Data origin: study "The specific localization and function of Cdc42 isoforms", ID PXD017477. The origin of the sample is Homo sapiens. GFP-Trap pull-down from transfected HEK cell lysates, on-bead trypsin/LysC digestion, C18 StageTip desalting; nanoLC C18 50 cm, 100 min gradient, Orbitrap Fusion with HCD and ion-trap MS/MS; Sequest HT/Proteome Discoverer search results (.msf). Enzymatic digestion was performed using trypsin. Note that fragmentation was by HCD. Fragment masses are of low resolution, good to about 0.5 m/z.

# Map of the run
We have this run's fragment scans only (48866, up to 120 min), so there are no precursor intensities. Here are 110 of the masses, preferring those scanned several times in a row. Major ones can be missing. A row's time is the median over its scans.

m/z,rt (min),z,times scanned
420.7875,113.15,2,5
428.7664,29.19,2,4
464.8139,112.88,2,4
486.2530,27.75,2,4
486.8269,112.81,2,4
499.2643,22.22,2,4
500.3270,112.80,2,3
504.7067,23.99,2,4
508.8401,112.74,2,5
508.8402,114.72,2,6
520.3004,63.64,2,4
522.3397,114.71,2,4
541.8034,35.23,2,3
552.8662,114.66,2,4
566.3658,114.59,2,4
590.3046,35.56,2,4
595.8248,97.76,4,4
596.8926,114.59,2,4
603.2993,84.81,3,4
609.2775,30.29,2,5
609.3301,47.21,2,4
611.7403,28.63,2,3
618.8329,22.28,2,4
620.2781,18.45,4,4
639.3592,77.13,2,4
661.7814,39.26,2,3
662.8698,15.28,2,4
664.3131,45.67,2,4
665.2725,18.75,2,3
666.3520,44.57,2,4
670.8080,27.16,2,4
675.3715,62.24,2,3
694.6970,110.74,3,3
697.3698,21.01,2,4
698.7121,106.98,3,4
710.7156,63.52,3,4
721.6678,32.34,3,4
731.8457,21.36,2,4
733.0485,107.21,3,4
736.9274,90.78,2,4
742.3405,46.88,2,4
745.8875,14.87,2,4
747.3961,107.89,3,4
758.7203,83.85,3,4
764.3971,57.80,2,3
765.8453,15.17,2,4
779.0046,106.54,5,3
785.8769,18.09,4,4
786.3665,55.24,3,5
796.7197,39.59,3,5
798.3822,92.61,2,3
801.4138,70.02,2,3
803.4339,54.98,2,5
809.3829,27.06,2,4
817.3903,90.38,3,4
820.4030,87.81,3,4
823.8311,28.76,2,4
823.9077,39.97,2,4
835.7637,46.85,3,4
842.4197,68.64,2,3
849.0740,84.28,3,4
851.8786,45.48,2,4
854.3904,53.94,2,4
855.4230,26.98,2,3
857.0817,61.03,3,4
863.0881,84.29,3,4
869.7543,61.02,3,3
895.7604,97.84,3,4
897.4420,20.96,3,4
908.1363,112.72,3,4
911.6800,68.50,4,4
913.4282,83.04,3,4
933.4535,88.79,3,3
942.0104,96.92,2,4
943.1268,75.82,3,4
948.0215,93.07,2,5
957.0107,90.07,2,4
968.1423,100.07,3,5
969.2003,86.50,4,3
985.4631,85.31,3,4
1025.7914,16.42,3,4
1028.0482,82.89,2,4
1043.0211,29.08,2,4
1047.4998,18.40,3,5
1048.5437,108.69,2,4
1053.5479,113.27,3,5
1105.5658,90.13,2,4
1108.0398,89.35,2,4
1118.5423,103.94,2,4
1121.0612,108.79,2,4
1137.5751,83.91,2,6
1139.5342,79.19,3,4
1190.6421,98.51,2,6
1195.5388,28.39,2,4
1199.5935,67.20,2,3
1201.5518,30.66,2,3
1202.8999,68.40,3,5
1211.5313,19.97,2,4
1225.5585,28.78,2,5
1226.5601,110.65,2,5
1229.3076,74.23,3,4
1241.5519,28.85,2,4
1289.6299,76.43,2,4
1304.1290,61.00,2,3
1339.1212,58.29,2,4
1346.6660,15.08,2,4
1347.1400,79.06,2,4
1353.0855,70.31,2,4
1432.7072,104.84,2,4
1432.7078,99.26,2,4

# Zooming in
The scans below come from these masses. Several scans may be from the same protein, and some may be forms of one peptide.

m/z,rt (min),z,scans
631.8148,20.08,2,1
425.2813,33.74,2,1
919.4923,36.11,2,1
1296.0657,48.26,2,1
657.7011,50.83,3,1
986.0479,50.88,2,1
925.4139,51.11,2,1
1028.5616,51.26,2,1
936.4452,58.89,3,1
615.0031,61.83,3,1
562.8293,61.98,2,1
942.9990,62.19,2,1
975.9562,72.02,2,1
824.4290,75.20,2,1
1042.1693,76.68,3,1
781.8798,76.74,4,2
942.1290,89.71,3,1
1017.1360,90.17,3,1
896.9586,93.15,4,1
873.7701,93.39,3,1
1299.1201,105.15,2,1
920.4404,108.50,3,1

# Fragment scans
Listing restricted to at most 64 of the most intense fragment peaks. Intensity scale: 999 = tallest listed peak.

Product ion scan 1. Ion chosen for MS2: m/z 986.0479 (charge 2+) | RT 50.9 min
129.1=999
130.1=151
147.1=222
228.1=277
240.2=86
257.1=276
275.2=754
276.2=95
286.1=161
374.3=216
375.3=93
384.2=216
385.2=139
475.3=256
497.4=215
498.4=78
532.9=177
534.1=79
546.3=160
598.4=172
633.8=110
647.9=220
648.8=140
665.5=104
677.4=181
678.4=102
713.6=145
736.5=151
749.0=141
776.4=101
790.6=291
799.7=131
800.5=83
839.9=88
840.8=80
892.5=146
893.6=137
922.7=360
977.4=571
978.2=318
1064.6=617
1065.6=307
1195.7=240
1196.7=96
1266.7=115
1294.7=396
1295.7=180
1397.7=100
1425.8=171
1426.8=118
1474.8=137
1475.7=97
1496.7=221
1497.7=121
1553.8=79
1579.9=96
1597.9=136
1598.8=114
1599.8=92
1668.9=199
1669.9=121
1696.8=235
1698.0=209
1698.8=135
Sequence: LNRLPAAGVGDMVMATVKK
Match probability: 99%
Source protein: Large ribosomal subunit protein uL14 (RPL23, P62829)
Peak identities: y1 147.1 | y2 275.2 | y3 374.3 | y4 475.3 | y5 546.3 | y6 677.4 | y15 1474.8 | b2 228.1 | b3 384.2 | b4 497.4 | b6 665.5 | b7 736.5 | b9 892.5 | b11 1064.6 | b11++ 532.9 | b12 1195.7 | b12++ 598.4 | b13 1294.7 | b13++ 647.9 | b14 1425.8 | b14++ 713.6 | b15 1496.7 | b15++ 749.0 | b16 1597.9 | b17 1696.8 | y1-H2O 129.1 | a13 1266.7 | a17 1668.9 | y7 or b8-NH3 776.4 | precursor-H2O++ 977.4 | b4 isotope 498.4 | y6 isotope 678.4 | b11 isotope 1065.6 | b12 isotope 1196.7 | b13 isotope 1295.7 | b14 isotope 1426.8 | y15 isotope 1475.7 | b15 isotope 1497.7 | b16 isotope 1598.8 | b17 isotope 1698.0

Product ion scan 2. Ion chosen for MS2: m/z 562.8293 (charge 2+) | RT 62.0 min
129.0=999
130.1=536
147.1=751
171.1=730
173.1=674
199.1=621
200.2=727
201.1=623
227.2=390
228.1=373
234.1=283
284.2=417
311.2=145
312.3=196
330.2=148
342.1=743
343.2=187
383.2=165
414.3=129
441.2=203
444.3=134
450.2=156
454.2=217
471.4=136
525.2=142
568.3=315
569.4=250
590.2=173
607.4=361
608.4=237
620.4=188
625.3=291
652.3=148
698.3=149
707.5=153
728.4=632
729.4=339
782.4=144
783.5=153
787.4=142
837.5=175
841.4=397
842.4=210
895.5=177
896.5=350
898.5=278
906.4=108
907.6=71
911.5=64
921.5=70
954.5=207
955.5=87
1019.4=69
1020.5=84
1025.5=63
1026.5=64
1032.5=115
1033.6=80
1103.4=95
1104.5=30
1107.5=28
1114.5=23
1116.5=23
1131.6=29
Sequence: VALLCGPPGLGK
Match probability: 90%
Source protein: Chromosome transmission fidelity protein 18 homolog (CHTF18, Q8WVB6)
Peak identities: y1 147.1 | y5 471.4 | y6 568.3 | y7 625.3 | y8 728.4 | y9 841.4 | y10 954.5 | y11 1025.5 | b2 171.1 | b3 284.2 | b10 921.5 | y1-H2O 129.0 | y5-NH3 454.2 | y8 isotope 729.4 | y9 isotope 842.4 | y10 isotope 955.5

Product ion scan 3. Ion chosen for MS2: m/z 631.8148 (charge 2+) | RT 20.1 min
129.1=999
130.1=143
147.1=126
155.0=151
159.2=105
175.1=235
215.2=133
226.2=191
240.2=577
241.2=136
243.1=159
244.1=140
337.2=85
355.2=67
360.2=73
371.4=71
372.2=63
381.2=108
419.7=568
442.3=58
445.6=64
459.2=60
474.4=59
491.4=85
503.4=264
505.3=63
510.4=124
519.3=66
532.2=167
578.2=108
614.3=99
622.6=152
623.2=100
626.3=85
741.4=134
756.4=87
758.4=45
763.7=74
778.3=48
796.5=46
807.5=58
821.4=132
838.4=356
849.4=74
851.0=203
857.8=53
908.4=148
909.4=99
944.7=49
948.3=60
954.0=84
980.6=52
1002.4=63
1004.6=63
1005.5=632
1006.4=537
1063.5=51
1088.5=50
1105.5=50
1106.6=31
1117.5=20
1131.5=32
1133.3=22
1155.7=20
Sequence: EKPSGWSQICK
Match probability: 90%
Source protein: Integrator complex subunit 2 (INTS2, Q9H0H0)
Peak identities: y1 147.1 | y4 491.4 | y5 578.2 | y7 821.4 | y8 908.4 | y9 1005.5 | y9++ 503.4 | b3 355.2 | b4 442.3 | y1-H2O 129.1 | b2-H2O 240.2 | b3-H2O 337.2 | a10 1088.5 | imm. W 159.2 | y8 isotope 909.4

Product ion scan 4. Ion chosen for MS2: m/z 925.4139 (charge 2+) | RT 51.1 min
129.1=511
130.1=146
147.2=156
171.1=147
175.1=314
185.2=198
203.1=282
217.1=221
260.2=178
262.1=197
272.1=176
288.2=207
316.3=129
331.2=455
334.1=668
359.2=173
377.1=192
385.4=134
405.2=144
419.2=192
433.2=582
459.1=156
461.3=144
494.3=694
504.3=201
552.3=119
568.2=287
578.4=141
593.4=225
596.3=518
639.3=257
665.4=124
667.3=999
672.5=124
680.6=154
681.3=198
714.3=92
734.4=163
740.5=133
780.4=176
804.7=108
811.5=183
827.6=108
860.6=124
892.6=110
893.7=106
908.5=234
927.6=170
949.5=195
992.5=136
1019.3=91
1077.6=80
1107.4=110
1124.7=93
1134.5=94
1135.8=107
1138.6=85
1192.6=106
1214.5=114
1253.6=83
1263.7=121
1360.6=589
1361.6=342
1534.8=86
Sequence: MALCAPADQSQSWAQDK
Match probability: 90%
Source protein: Integrator complex subunit 2 (INTS2, Q9H0H0)
Peak identities: y1 147.2 | y2 262.1 | y4 461.3 | y6 734.4 | y8 949.5 | y9 1077.6 | y10 1192.6 | y11 1263.7 | y12 1360.6 | y14 1534.8 | b2 203.1 | b3 316.3 | b4 419.2 | y1-H2O 129.1 | b2-H2O 185.2 | a2 175.1 | a3 288.2 | y12 isotope 1361.6

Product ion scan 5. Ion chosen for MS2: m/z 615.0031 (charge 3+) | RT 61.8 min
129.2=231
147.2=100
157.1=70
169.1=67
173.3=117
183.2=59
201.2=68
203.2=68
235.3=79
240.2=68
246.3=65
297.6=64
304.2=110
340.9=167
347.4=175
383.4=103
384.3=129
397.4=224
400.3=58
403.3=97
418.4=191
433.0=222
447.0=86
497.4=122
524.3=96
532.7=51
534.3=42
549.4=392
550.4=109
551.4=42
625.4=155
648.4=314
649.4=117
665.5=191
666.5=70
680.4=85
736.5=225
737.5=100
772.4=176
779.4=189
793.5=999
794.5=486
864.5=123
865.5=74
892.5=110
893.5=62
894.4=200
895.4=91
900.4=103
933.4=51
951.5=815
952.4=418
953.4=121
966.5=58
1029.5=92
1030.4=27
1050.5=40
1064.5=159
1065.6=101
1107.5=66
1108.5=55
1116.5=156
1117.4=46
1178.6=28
Relative to scan 1, the neutral mass is about 128.09 Da lighter. Shared peaks include that scan's b3, b4, b6, b7, b9, b11 and y1. Shifted by that mass: that scan's y3 to 246.3 (y2 here), y4 to 347.4 (y3 here), y5 to 418.4 (y4 here), y6 to 549.4 (y5 here).
Sequence: LNRLPAAGVGDMVMATVK
Match probability: 99%
Source protein: Large ribosomal subunit protein uL14 (RPL23, P62829)
Peak identities: y1 147.2 | y2 246.3 | y3 347.4 | y4 418.4 | y5 549.4 | y6 648.4 | y7 779.4 | y8 894.4 | y9 951.5 | y10 1050.5 | y11 1107.5 | y12 1178.6 | y13++ 625.4 | b3 384.3 | b4 497.4 | b6 665.5 | b7 736.5 | b8 793.5 | b8++ 397.4 | b9 892.5 | b9++ 447.0 | b11 1064.5 | y1-H2O 129.2 | y4-H2O 400.3 | y9-H2O 933.4 | y5 isotope 550.4 | y6 isotope 649.4 | b6 isotope 666.5 | b7 isotope 737.5 | b8 isotope 794.5 | b9 isotope 893.5 | y8 isotope 895.4 | y9 isotope 952.4 | b11 isotope 1065.6 | y11 isotope 1108.5

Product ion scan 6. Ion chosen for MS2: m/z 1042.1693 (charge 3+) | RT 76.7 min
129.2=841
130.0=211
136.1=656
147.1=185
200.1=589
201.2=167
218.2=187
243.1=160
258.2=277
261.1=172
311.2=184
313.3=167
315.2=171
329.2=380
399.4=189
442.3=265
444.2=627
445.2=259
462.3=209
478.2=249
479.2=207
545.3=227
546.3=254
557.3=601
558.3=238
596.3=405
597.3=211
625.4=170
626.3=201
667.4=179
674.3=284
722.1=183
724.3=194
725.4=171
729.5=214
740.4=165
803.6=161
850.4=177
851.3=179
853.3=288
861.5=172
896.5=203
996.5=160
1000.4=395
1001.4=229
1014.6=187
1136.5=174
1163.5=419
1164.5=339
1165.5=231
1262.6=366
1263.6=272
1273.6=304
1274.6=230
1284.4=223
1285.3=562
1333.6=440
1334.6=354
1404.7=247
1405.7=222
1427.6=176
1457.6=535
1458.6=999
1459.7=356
Sequence: AKELDPTNMTYITNQAAVYFEKGDYNK
Match probability: 99%
Source protein: Stress-induced-phosphoprotein 1 (STIP1, P31948)
Peak identities: y1 147.1 | y2 261.1 | y5 596.3 | y6 724.3 | y7 853.3 | y9 1163.5 | y10 1262.6 | y11 1333.6 | y11++ 667.4 | y12 1404.7 | b2 200.1 | b3 329.2 | b4 442.3 | b5 557.3 | b13++ 740.4 | b16++ 896.5 | b20++ 1136.5 | y1-H2O 129.2 | y2-H2O 243.1 | b3-H2O 311.2 | a6 626.3 | y8 or b9 1000.4 | imm. Y 136.1 | b5 isotope 558.3 | y5 isotope 597.3 | y9 isotope 1164.5 | y10 isotope 1263.6 | y11 isotope 1334.6 | y12 isotope 1405.7

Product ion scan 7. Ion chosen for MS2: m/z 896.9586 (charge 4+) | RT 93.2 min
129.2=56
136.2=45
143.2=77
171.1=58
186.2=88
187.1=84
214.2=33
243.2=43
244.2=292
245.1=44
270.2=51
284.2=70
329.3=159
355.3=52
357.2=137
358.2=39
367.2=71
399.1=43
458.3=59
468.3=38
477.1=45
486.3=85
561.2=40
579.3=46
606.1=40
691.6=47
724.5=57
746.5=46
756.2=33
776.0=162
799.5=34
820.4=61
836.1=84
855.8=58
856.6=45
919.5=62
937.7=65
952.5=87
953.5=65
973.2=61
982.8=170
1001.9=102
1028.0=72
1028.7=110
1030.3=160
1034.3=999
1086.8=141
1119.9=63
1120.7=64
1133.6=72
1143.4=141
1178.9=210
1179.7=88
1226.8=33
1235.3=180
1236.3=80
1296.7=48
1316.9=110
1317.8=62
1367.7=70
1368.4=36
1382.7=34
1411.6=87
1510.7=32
Sequence: DAGIEPGPDTYLALLNAYAEKGDIDHVKQTLEK
Match probability: 99%
Source protein: Leucine-rich PPR motif-containing protein, mitochondrial (LRPPRC, P42704)
Peak identities: y6 746.5 | y10++ 606.1 | y12 1382.7 | y14++ 820.4 | y16++ 937.7 | y17++ 973.2 | y18++ 1030.3 | y19++ 1086.8 | y20++ 1143.4 | y21++ 1178.9 | y22++ 1235.3 | y23++ 1316.9 | y27+++ 1001.9 | y28+++ 1034.3 | b3 244.2 | b4 357.2 | b5 486.3 | y1-H2O 129.2 | b5-H2O 468.3 | a4 329.3 | y26+++ or y8 982.8 | b27-H2O++ or b27-NH3++ 1411.6 | imm. Y 136.2 | b4 isotope 358.2

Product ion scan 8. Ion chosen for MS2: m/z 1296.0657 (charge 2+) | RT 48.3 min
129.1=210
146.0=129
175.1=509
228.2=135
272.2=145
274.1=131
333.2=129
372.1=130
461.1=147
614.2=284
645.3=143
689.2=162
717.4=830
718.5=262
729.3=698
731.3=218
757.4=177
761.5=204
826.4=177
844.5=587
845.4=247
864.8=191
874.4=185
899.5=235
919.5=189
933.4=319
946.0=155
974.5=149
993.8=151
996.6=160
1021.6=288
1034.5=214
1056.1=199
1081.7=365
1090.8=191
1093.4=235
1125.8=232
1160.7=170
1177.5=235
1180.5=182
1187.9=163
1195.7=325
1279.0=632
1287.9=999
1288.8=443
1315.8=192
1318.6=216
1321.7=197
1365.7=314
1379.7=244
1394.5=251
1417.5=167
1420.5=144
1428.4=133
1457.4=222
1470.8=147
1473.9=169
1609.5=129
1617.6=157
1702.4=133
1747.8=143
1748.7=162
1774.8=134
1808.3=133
Sequence: RSASPDDDLGSSNWEAADLGNEER
Match probability: 90%
Source protein: Small acidic protein (SMAP, O00193)
Peak identities: y1 175.1 | y6 717.4 | y9 974.5 | y16 1747.8 | y16++ 874.4 | b6 614.2 | b7 729.3 | b8 844.5 | b15 1617.6 | b8-H2O 826.4 | b10-H2O 996.6 | a1 129.1 | precursor-NH3++ 1287.9 | y6 isotope 718.5 | b8 isotope 845.4 | y16 isotope 1748.7

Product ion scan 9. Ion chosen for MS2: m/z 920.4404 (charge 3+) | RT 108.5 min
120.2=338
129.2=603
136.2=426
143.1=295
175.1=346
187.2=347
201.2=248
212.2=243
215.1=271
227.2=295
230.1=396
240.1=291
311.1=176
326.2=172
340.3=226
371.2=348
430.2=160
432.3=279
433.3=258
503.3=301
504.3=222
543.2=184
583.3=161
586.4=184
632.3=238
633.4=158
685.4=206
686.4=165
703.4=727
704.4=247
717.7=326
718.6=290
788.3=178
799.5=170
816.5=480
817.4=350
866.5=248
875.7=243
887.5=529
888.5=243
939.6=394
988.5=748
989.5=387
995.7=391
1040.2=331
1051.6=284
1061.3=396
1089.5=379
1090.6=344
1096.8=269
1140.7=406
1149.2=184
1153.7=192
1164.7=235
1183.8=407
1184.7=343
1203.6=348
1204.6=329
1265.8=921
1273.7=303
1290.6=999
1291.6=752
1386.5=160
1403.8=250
Sequence: unassigned

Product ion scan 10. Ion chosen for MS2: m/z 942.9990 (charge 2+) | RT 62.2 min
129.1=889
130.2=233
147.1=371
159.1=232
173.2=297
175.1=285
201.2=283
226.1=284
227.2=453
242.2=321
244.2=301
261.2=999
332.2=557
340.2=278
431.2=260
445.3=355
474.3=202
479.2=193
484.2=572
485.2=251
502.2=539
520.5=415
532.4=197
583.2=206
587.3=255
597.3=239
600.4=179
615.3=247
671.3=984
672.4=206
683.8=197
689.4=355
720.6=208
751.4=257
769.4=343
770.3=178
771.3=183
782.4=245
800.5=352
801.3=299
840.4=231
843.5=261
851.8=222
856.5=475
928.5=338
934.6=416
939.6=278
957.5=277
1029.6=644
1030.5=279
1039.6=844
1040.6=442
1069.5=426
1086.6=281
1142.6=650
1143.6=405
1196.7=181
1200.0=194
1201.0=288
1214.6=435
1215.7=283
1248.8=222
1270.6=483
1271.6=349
Sequence: SLDDALKLTEQPELANK
Match probability: 99%
Source protein: Dihydrofolate reductase (DHFR, P00374)
Peak identities: y1 147.1 | y2 261.2 | y3 332.2 | y4 445.3 | y6 671.3 | y8 928.5 | y9 1029.6 | y10 1142.6 | y11 1270.6 | b2 201.2 | b4 431.2 | b5 502.2 | b6 615.3 | b8 856.5 | b9 957.5 | b9++ 479.2 | b10 1086.6 | b11 1214.6 | y1-H2O 129.1 | y7-NH3 782.4 | b5-H2O 484.2 | b6-H2O 597.3 | b9-H2O 939.6 | b10-NH3 1069.5 | b11-H2O 1196.7 | a2 173.2 | a6 587.3 | b5-H2O isotope 485.2 | y6 isotope 672.4 | y9 isotope 1030.5 | y10 isotope 1143.6 | b11 isotope 1215.7 | y11 isotope 1271.6

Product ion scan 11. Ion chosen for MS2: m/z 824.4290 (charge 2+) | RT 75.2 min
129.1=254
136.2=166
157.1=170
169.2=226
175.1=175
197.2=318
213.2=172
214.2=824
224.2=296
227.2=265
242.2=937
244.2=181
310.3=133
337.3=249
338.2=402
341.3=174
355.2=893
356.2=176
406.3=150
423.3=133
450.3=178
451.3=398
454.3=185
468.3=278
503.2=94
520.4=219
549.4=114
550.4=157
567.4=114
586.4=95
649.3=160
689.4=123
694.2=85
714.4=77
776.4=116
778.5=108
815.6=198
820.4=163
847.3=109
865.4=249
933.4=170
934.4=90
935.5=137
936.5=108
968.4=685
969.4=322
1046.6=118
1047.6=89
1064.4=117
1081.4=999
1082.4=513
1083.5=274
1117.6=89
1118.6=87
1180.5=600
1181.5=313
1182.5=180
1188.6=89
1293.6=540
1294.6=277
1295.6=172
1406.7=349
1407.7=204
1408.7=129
Sequence: QLILVLCSEENMQK
Match probability: 90%
Source protein: Leucine-rich PPR motif-containing protein, mitochondrial (LRPPRC, P42704)
Peak identities: y3 406.3 | y4 520.4 | y5 649.3 | y6 778.5 | y7 865.4 | y8 968.4 | y9 1081.4 | y10 1180.5 | y11 1293.6 | y12 1406.7 | b2 242.2 | b3 355.2 | b4 468.3 | b5 567.4 | y4-NH3 503.2 | y7-H2O 847.3 | y9-NH3 1064.4 | b2-H2O 224.2 | b3-H2O 337.3 | b3-NH3 338.2 | b4-H2O 450.3 | b4-NH3 451.3 | b5-H2O 549.4 | b5-NH3 550.4 | a2 214.2 | precursor-H2O++ 815.6 | b3 isotope 356.2 | y8 isotope 969.4 | y9 isotope 1082.4 | y10 isotope 1181.5 | y11 isotope 1294.6 | y12 isotope 1407.7

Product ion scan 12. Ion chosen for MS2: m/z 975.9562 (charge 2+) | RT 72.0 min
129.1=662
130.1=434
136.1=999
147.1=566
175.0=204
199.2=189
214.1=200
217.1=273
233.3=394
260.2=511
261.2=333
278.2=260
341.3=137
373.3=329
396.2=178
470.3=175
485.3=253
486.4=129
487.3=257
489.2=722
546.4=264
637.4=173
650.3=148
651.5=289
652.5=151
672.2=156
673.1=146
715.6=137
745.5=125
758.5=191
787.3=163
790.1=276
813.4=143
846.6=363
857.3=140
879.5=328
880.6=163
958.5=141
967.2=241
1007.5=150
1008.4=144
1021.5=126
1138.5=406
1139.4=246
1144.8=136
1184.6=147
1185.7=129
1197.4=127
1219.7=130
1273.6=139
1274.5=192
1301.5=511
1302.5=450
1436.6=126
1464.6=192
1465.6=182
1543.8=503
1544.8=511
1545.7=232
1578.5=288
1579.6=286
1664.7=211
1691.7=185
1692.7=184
Sequence: LFECDRDQMYYNLLK
Match probability: 90%
Source protein: Leucine-rich PPR motif-containing protein, mitochondrial (LRPPRC, P42704)
Peak identities: y1 147.1 | y2 260.2 | y3 373.3 | y4 487.3 | y5 650.3 | y6 813.4 | b7 879.5 | b8 1007.5 | b9 1138.5 | b10 1301.5 | b10++ 651.5 | b11 1464.6 | b12 1578.5 | b13 1691.7 | y1-H2O 129.1 | y4-NH3 470.3 | a2 233.3 | a11 1436.6 | precursor-H2O++ 967.2 | imm. Y 136.1 | b7 isotope 880.6 | b9 isotope 1139.4 | b10 isotope 1302.5 | b11 isotope 1465.6 | b12 isotope 1579.6 | b13 isotope 1692.7

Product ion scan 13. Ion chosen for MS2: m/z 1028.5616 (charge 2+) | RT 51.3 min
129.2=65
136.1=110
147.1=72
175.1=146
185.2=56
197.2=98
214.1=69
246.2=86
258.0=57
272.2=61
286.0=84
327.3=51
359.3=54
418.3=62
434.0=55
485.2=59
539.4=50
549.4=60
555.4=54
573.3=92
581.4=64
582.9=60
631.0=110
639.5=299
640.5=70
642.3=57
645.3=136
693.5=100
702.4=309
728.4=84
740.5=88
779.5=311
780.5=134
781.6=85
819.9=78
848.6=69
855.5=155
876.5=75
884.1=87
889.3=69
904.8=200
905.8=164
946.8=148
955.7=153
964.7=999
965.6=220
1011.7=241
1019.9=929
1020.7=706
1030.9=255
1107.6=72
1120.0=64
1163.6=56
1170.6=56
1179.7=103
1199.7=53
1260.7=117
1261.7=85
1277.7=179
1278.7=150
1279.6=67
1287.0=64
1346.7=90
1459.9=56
Relative to scan 5, this peptide measures about 213.12 Da heavier. Recurring here: that scan's y1, y2, y4, y5, y7 and y11. Shifted by that mass: that scan's b11 to 1277.7 (b13 here).
Sequence: GRLNRLPAAGVGDMVMATVK
Match probability: 99%
Source protein: Large ribosomal subunit protein uL14 (RPL23, P62829)
Peak identities: y1 147.1 | y2 246.2 | y4 418.3 | y5 549.4 | y7 779.5 | y11 1107.6 | y14 1346.7 | y15 1459.9 | b2 214.1 | b3 327.3 | b13 1277.7 | b13++ 639.5 | b16++ 819.9 | b17++ 855.5 | b19++ 955.7 | y1-H2O 129.2 | y8-H2O 876.5 | b2-NH3 197.2 | b6-NH3 693.5 | b13-NH3 1260.7 | precursor-H2O++ 1019.9 | y7 isotope 780.5 | b13-NH3 isotope 1261.7 | b13 isotope 1278.7

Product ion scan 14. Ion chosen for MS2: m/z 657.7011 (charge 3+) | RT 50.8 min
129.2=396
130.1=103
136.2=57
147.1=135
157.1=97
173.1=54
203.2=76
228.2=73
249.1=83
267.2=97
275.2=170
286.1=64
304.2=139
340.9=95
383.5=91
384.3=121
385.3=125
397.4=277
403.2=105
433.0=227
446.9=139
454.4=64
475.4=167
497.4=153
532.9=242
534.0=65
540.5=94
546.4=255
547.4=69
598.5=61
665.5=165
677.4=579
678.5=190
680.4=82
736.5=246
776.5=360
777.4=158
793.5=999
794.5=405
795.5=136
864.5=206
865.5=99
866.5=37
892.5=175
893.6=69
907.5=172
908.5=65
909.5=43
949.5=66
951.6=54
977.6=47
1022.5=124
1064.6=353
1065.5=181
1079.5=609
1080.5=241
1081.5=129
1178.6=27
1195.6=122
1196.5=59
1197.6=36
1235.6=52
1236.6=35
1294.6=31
Same neutral mass as scan 1, in a different charge state and at about the same time. Recurring here: that scan's b12, b12++, b13, y1, y2, y4, y5 and y6.
Sequence: LNRLPAAGVGDMVMATVKK
Match probability: 99%
Source protein: Large ribosomal subunit protein uL14 (RPL23, P62829)
Peak identities: y1 147.1 | y2 275.2 | y4 475.4 | y5 546.4 | y6 677.4 | y7 776.5 | y8 907.5 | y9 1022.5 | y10 1079.5 | y10++ 540.5 | y11 1178.6 | y12 1235.6 | b2 228.2 | b3 384.3 | b4 497.4 | b4++ 249.1 | b6 665.5 | b7 736.5 | b8 793.5 | b8++ 397.4 | b9 892.5 | b9++ 446.9 | b10 949.5 | b11 1064.6 | b11++ 532.9 | b12 1195.6 | b12++ 598.5 | b13 1294.6 | y1-H2O 129.2 | y14-H2O++ 680.4 | y5 isotope 547.4 | y6 isotope 678.5 | y7 isotope 777.4 | b9 isotope 893.6 | y8 isotope 908.5 | b11 isotope 1065.5 | y10 isotope 1080.5 | b12 isotope 1196.5 | y12 isotope 1236.6

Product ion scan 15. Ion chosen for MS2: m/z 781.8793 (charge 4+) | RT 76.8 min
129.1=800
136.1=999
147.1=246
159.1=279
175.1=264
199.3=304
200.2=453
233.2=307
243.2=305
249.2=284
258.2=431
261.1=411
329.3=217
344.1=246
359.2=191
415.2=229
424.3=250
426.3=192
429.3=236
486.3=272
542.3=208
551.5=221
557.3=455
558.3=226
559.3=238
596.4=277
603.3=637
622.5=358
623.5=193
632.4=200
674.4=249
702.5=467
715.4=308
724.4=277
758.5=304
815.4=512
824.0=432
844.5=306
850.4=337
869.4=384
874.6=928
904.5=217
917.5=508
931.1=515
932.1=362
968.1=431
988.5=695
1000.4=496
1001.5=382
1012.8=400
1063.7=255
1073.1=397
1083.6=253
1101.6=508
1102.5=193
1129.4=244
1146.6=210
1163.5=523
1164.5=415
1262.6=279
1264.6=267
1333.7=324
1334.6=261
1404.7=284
The same neutral mass as scan 6, at another charge and at about the same time. Shared peaks include scan 6's y1, y2, y5, y6, y9, y10, y11 and y12.
Sequence: AKELDPTNMTYITNQAAVYFEKGDYNK
Match probability: 99%
Source protein: Stress-induced-phosphoprotein 1 (STIP1, P31948)
Peak identities: y1 147.1 | y2 261.1 | y5 596.4 | y6 724.4 | y9 1163.5 | y10 1262.6 | y11 1333.7 | y12 1404.7 | y14++ 824.0 | y15++ 874.6 | y16++ 931.1 | y17++ 1012.8 | b2 200.2 | b3 329.3 | b5 557.3 | b8 869.4 | b10 1101.6 | b10++ 551.5 | b11 1264.6 | y1-H2O 129.1 | y2-H2O 243.2 | y9-NH3 1146.6 | b10-H2O 1083.6 | y3 or b4-H2O 424.3 | y8 or b9 1000.4 | imm. Y 136.1 | b5 isotope 558.3 | b10 isotope 1102.5 | y9 isotope 1164.5 | y11 isotope 1334.6

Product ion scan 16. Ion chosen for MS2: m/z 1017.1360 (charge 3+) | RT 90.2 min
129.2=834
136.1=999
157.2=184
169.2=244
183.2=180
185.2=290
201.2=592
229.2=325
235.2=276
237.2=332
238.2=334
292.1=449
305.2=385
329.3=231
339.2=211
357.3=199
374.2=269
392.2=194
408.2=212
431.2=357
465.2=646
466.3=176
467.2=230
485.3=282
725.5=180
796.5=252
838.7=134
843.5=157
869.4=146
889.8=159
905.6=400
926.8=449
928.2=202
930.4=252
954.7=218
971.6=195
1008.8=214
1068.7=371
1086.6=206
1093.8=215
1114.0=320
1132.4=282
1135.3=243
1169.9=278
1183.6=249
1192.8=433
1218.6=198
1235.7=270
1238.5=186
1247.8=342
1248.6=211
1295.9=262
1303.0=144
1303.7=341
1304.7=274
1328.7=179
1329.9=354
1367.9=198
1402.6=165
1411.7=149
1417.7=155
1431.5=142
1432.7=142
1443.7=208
Sequence: DIYYNNMEEVCGGEKPYLSPDILEEK at M+1
Match probability: 75%
Source protein: Atlastin-3 (ATL3, Q6DD88), if the peptide is right
Peak identities: y7 843.5 | y8 930.4 | y11 1303.7 | y16++ 889.8 | y22++ 1247.8 | b2 229.2 | b3 392.2 | b12 1431.5 | y1-H2O 129.2 | a2 201.2 | imm. Y 136.1 | y11 isotope 1304.7 | b12 isotope 1432.7

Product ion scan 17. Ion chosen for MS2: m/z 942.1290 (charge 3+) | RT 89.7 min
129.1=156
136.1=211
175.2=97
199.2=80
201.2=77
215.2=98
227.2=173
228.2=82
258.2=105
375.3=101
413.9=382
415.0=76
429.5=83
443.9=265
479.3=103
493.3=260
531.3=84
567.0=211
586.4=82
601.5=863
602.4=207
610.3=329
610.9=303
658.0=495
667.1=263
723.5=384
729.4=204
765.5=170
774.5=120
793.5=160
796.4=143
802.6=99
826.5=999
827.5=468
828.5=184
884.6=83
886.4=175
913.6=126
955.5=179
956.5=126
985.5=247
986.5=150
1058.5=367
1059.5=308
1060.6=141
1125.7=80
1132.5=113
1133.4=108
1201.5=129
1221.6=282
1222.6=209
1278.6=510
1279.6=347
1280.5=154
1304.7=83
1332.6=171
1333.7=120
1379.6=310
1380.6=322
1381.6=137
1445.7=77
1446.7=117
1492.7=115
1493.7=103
Sequence: ARHGGEDYVFSLLTGYCEPPTGVSLR
Match probability: 90%
Source protein: Cytochrome c1, heme protein, mitochondrial (CYC1, P08574)
Peak identities: y1 175.2 | y3 375.3 | y5 531.3 | y7 729.4 | y8 826.5 | y8++ 413.9 | y9 955.5 | y10 1058.5 | y11 1221.6 | y12 1278.6 | y13 1379.6 | y14 1492.7 | b5 479.3 | b8 886.4 | b8++ 443.9 | b9 985.5 | b9++ 493.3 | b10 1132.5 | b10++ 567.0 | b11++ 610.3 | b12 1332.6 | b13 1445.7 | b13++ 723.5 | b15++ 802.6 | b11-H2O 1201.5 | b15-H2O++ 793.5 | b12++ or b18+++ 667.1 | imm. Y 136.1 | y8 isotope 827.5 | y9 isotope 956.5 | b9 isotope 986.5 | y10 isotope 1059.5 | y11 isotope 1222.6 | y12 isotope 1279.6 | b12 isotope 1333.7 | y13 isotope 1380.6 | y14 isotope 1493.7

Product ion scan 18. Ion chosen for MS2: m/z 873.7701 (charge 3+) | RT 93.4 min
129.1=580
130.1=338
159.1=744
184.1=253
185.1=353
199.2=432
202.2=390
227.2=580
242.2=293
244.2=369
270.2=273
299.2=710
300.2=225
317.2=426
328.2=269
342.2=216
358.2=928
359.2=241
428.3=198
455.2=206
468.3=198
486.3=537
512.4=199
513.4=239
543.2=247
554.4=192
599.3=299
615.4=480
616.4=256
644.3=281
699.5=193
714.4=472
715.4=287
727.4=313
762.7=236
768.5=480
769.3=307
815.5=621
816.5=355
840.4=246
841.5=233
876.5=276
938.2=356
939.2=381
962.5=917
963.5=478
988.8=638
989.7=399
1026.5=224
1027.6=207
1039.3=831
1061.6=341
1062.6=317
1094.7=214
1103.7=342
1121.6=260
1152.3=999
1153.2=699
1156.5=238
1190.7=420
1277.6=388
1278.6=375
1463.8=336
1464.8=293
Sequence: GGSDPETTGIQIWSEVFTVEKPGGK
Match probability: 99%
Source protein: Atlastin-3 (ATL3, Q6DD88)
Peak identities: y4 358.2 | y5 486.3 | y6 615.4 | y7 714.4 | y8 815.5 | y9 962.5 | y10 1061.6 | y11 1190.7 | y12 1277.6 | y13 1463.8 | y17++ 938.2 | y18++ 988.8 | y19++ 1039.3 | y20++ 1103.7 | y21++ 1152.3 | y21+++ 768.5 | b3 202.2 | b4 317.2 | b6 543.2 | b7 644.3 | b12 1156.5 | y1-H2O 129.1 | y5-H2O 468.3 | y20-H2O++ 1094.7 | b3-H2O 184.1 | b11-NH3 1026.5 | imm. W 159.1 | y4 isotope 359.2 | y6 isotope 616.4 | y8 isotope 816.5 | y9 isotope 963.5 | y12 isotope 1278.6 | y13 isotope 1464.8

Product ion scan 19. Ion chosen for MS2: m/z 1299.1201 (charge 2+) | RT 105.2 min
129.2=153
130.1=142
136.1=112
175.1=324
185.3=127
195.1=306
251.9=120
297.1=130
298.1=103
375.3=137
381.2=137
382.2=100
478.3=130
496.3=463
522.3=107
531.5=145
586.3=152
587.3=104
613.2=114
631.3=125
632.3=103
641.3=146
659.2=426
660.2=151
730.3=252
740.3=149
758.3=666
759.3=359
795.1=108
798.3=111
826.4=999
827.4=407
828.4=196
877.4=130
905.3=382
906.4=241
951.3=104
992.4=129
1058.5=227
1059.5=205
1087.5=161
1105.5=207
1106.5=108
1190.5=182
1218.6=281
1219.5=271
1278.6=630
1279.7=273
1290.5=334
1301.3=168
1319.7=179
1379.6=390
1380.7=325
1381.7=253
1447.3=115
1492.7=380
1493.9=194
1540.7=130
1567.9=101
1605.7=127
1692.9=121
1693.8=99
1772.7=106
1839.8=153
Relative to scan 17, this peptide measures about 227.14 Da lighter. Shared peaks include that scan's y1, y3, y5, y8, y10, y12, y13 and y14. Moved by the same mass: scan 17's b5 to 251.9 (b3 here), b8 to 659.2 (b6 here), b9 to 758.3 (b7 here), b10 to 905.3 (b8 here), b12 to 1105.5 (b10 here).
Sequence: HGGEDYVFSLLTGYCEPPTGVSLR
Match probability: 90%
Source protein: Cytochrome c1, heme protein, mitochondrial (CYC1, P08574)
Peak identities: y1 175.1 | y3 375.3 | y5 531.5 | y8 826.4 | y10 1058.5 | y12 1278.6 | y13 1379.6 | y14 1492.7 | y15 1605.7 | y16 1692.9 | y17 1839.8 | b2 195.1 | b3 251.9 | b4 381.2 | b5 496.3 | b6 659.2 | b7 758.3 | b8 905.3 | b9 992.4 | b10 1105.5 | b11 1218.6 | b12 1319.7 | b5-H2O 478.3 | b6-H2O 641.3 | b7-H2O 740.3 | b10-H2O 1087.5 | a7 730.3 | a11 1190.5 | a8 or b16-H2O++ 877.4 | precursor-H2O++ 1290.5 | imm. Y 136.1 | b6 isotope 660.2 | b7 isotope 759.3 | y8 isotope 827.4 | b8 isotope 906.4 | b10 isotope 1106.5 | b11 isotope 1219.5 | y12 isotope 1279.7 | y13 isotope 1380.7 | y16 isotope 1693.8

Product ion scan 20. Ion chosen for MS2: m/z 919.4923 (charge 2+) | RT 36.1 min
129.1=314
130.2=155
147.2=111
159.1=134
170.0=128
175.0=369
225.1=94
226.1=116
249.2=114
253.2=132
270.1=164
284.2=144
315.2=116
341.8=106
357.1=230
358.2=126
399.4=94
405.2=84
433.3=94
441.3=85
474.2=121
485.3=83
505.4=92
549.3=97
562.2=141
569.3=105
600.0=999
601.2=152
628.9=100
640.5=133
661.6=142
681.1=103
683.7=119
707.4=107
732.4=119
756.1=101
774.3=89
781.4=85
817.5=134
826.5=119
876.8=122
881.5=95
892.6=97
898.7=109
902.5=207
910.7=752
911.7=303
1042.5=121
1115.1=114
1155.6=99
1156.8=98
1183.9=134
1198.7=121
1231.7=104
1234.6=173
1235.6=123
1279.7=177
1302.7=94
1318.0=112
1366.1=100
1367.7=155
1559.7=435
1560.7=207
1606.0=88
Sequence: LREHAATLEEELALSR
Match probability: 99%
Source protein: Protein O-linked-mannose beta-1,4-N-acetylglucosaminyltransferase 2 (POMGNT2, Q8NAT1)
Peak identities: y1 175.0 | y7 817.5 | y11 1231.7 | y12 1302.7 | b2 270.1 | b3 399.4 | b8 892.6 | b11 1279.7 | b11++ 640.5 | y9-NH3 1042.5 | b2-NH3 253.2 | b14-NH3 1559.7 | precursor-H2O++ 910.7 | b14-NH3 isotope 1560.7

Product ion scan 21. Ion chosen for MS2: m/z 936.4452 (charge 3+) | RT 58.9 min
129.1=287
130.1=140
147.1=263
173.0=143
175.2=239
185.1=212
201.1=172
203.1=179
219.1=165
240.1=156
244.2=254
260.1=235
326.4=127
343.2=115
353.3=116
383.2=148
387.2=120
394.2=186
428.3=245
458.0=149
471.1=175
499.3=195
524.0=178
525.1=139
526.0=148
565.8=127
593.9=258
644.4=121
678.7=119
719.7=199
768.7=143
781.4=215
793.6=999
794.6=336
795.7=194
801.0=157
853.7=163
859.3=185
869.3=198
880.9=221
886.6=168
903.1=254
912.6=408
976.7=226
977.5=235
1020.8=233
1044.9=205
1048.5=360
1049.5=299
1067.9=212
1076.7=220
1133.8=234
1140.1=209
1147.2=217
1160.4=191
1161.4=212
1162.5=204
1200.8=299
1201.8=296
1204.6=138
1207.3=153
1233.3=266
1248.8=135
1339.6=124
Sequence: SDGFPTYHLACVVDDHHMGISHVLR at M+1
Match probability: 90%
Source protein: Nondiscriminating glutamyl-tRNA synthetase EARS2, mitochondrial (EARS2, Q5JPH6)
Peak identities: y1 175.2 | y3 387.2 | y7 781.4 | y8 912.6 | y10++ 593.9 | y15++ 859.3 | y21++ 1200.8 | y21+++ 801.0 | b2 203.1 | b3 260.1

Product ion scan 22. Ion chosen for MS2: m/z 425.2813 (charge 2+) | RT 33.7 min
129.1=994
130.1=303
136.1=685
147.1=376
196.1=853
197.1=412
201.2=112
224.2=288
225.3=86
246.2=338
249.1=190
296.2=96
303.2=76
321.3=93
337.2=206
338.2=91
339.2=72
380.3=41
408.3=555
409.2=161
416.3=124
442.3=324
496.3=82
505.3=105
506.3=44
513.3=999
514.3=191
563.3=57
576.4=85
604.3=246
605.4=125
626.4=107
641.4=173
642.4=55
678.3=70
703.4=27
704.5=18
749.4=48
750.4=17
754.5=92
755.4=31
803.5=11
Sequence: KLPAPPVK
Match probability: 80%
Source protein: Rab effector MyRIP (MYRIP, Q8NFW9), if the peptide is right
Peak identities: y1 147.1 | y2 246.2 | b6 604.3 | b7 703.4 | y1-H2O 129.1 | b2-H2O 224.2 | b3-H2O 321.3 | a6 576.4 | precursor-H2O++ 416.3 | b6 isotope 605.4

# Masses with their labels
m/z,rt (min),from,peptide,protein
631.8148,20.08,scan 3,EKPSGWSQICK,INTS2
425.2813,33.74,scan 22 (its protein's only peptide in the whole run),KLPAPPVK (uncertain),"MYRIP, if the peptide is right (rests on one peptide)"
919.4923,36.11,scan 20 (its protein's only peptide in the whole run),LREHAATLEEELALSR,POMGNT2 (rests on one peptide)
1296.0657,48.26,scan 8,RSASPDDDLGSSNWEAADLGNEER,SMAP
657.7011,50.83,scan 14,LNRLPAAGVGDMVMATVKK,RPL23
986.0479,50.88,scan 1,LNRLPAAGVGDMVMATVKK,RPL23
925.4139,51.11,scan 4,MALCAPADQSQSWAQDK,INTS2
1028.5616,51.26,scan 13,GRLNRLPAAGVGDMVMATVK,RPL23
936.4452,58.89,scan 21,SDGFPTYHLACVVDDHHMGISHVLR at M+1,EARS2
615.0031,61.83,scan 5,LNRLPAAGVGDMVMATVK,RPL23
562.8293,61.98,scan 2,VALLCGPPGLGK,CHTF18
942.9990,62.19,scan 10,SLDDALKLTEQPELANK,DHFR
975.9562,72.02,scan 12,LFECDRDQMYYNLLK,LRPPRC
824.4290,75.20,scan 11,QLILVLCSEENMQK,LRPPRC
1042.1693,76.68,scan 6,AKELDPTNMTYITNQAAVYFEKGDYNK,STIP1
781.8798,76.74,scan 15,AKELDPTNMTYITNQAAVYFEKGDYNK,STIP1
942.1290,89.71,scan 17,ARHGGEDYVFSLLTGYCEPPTGVSLR,CYC1
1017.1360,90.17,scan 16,DIYYNNMEEVCGGEKPYLSPDILEEK at M+1 (uncertain),"ATL3, if the peptide is right"
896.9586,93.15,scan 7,DAGIEPGPDTYLALLNAYAEKGDIDHVKQTLEK,LRPPRC
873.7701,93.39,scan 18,GGSDPETTGIQIWSEVFTVEKPGGK,ATL3
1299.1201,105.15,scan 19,HGGEDYVFSLLTGYCEPPTGVSLR,CYC1
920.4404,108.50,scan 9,unlabelled,-

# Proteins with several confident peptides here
- Scans 1, 5, 13 and 14: 3 peptides of Large ribosomal subunit protein uL14 (RPL23, P62829). These scans cover residues 47-67 of its 140 residues.
- Scans 3 and 4: 2 peptides of Integrator complex subunit 2 (INTS2, Q9H0H0). These scans cover residues 52-68 and 1155-1165 of its 1204 residues.
- Scans 7, 11 and 12: 3 peptides of Leucine-rich PPR motif-containing protein, mitochondrial (LRPPRC, P42704). These scans cover residues 260-292, 684-697 and 949-963 of its 1394 residues.
- Scans 17 and 19: 2 peptides of Cytochrome c1, heme protein, mitochondrial (CYC1, P08574). These scans cover residues 203-228 of its 325 residues.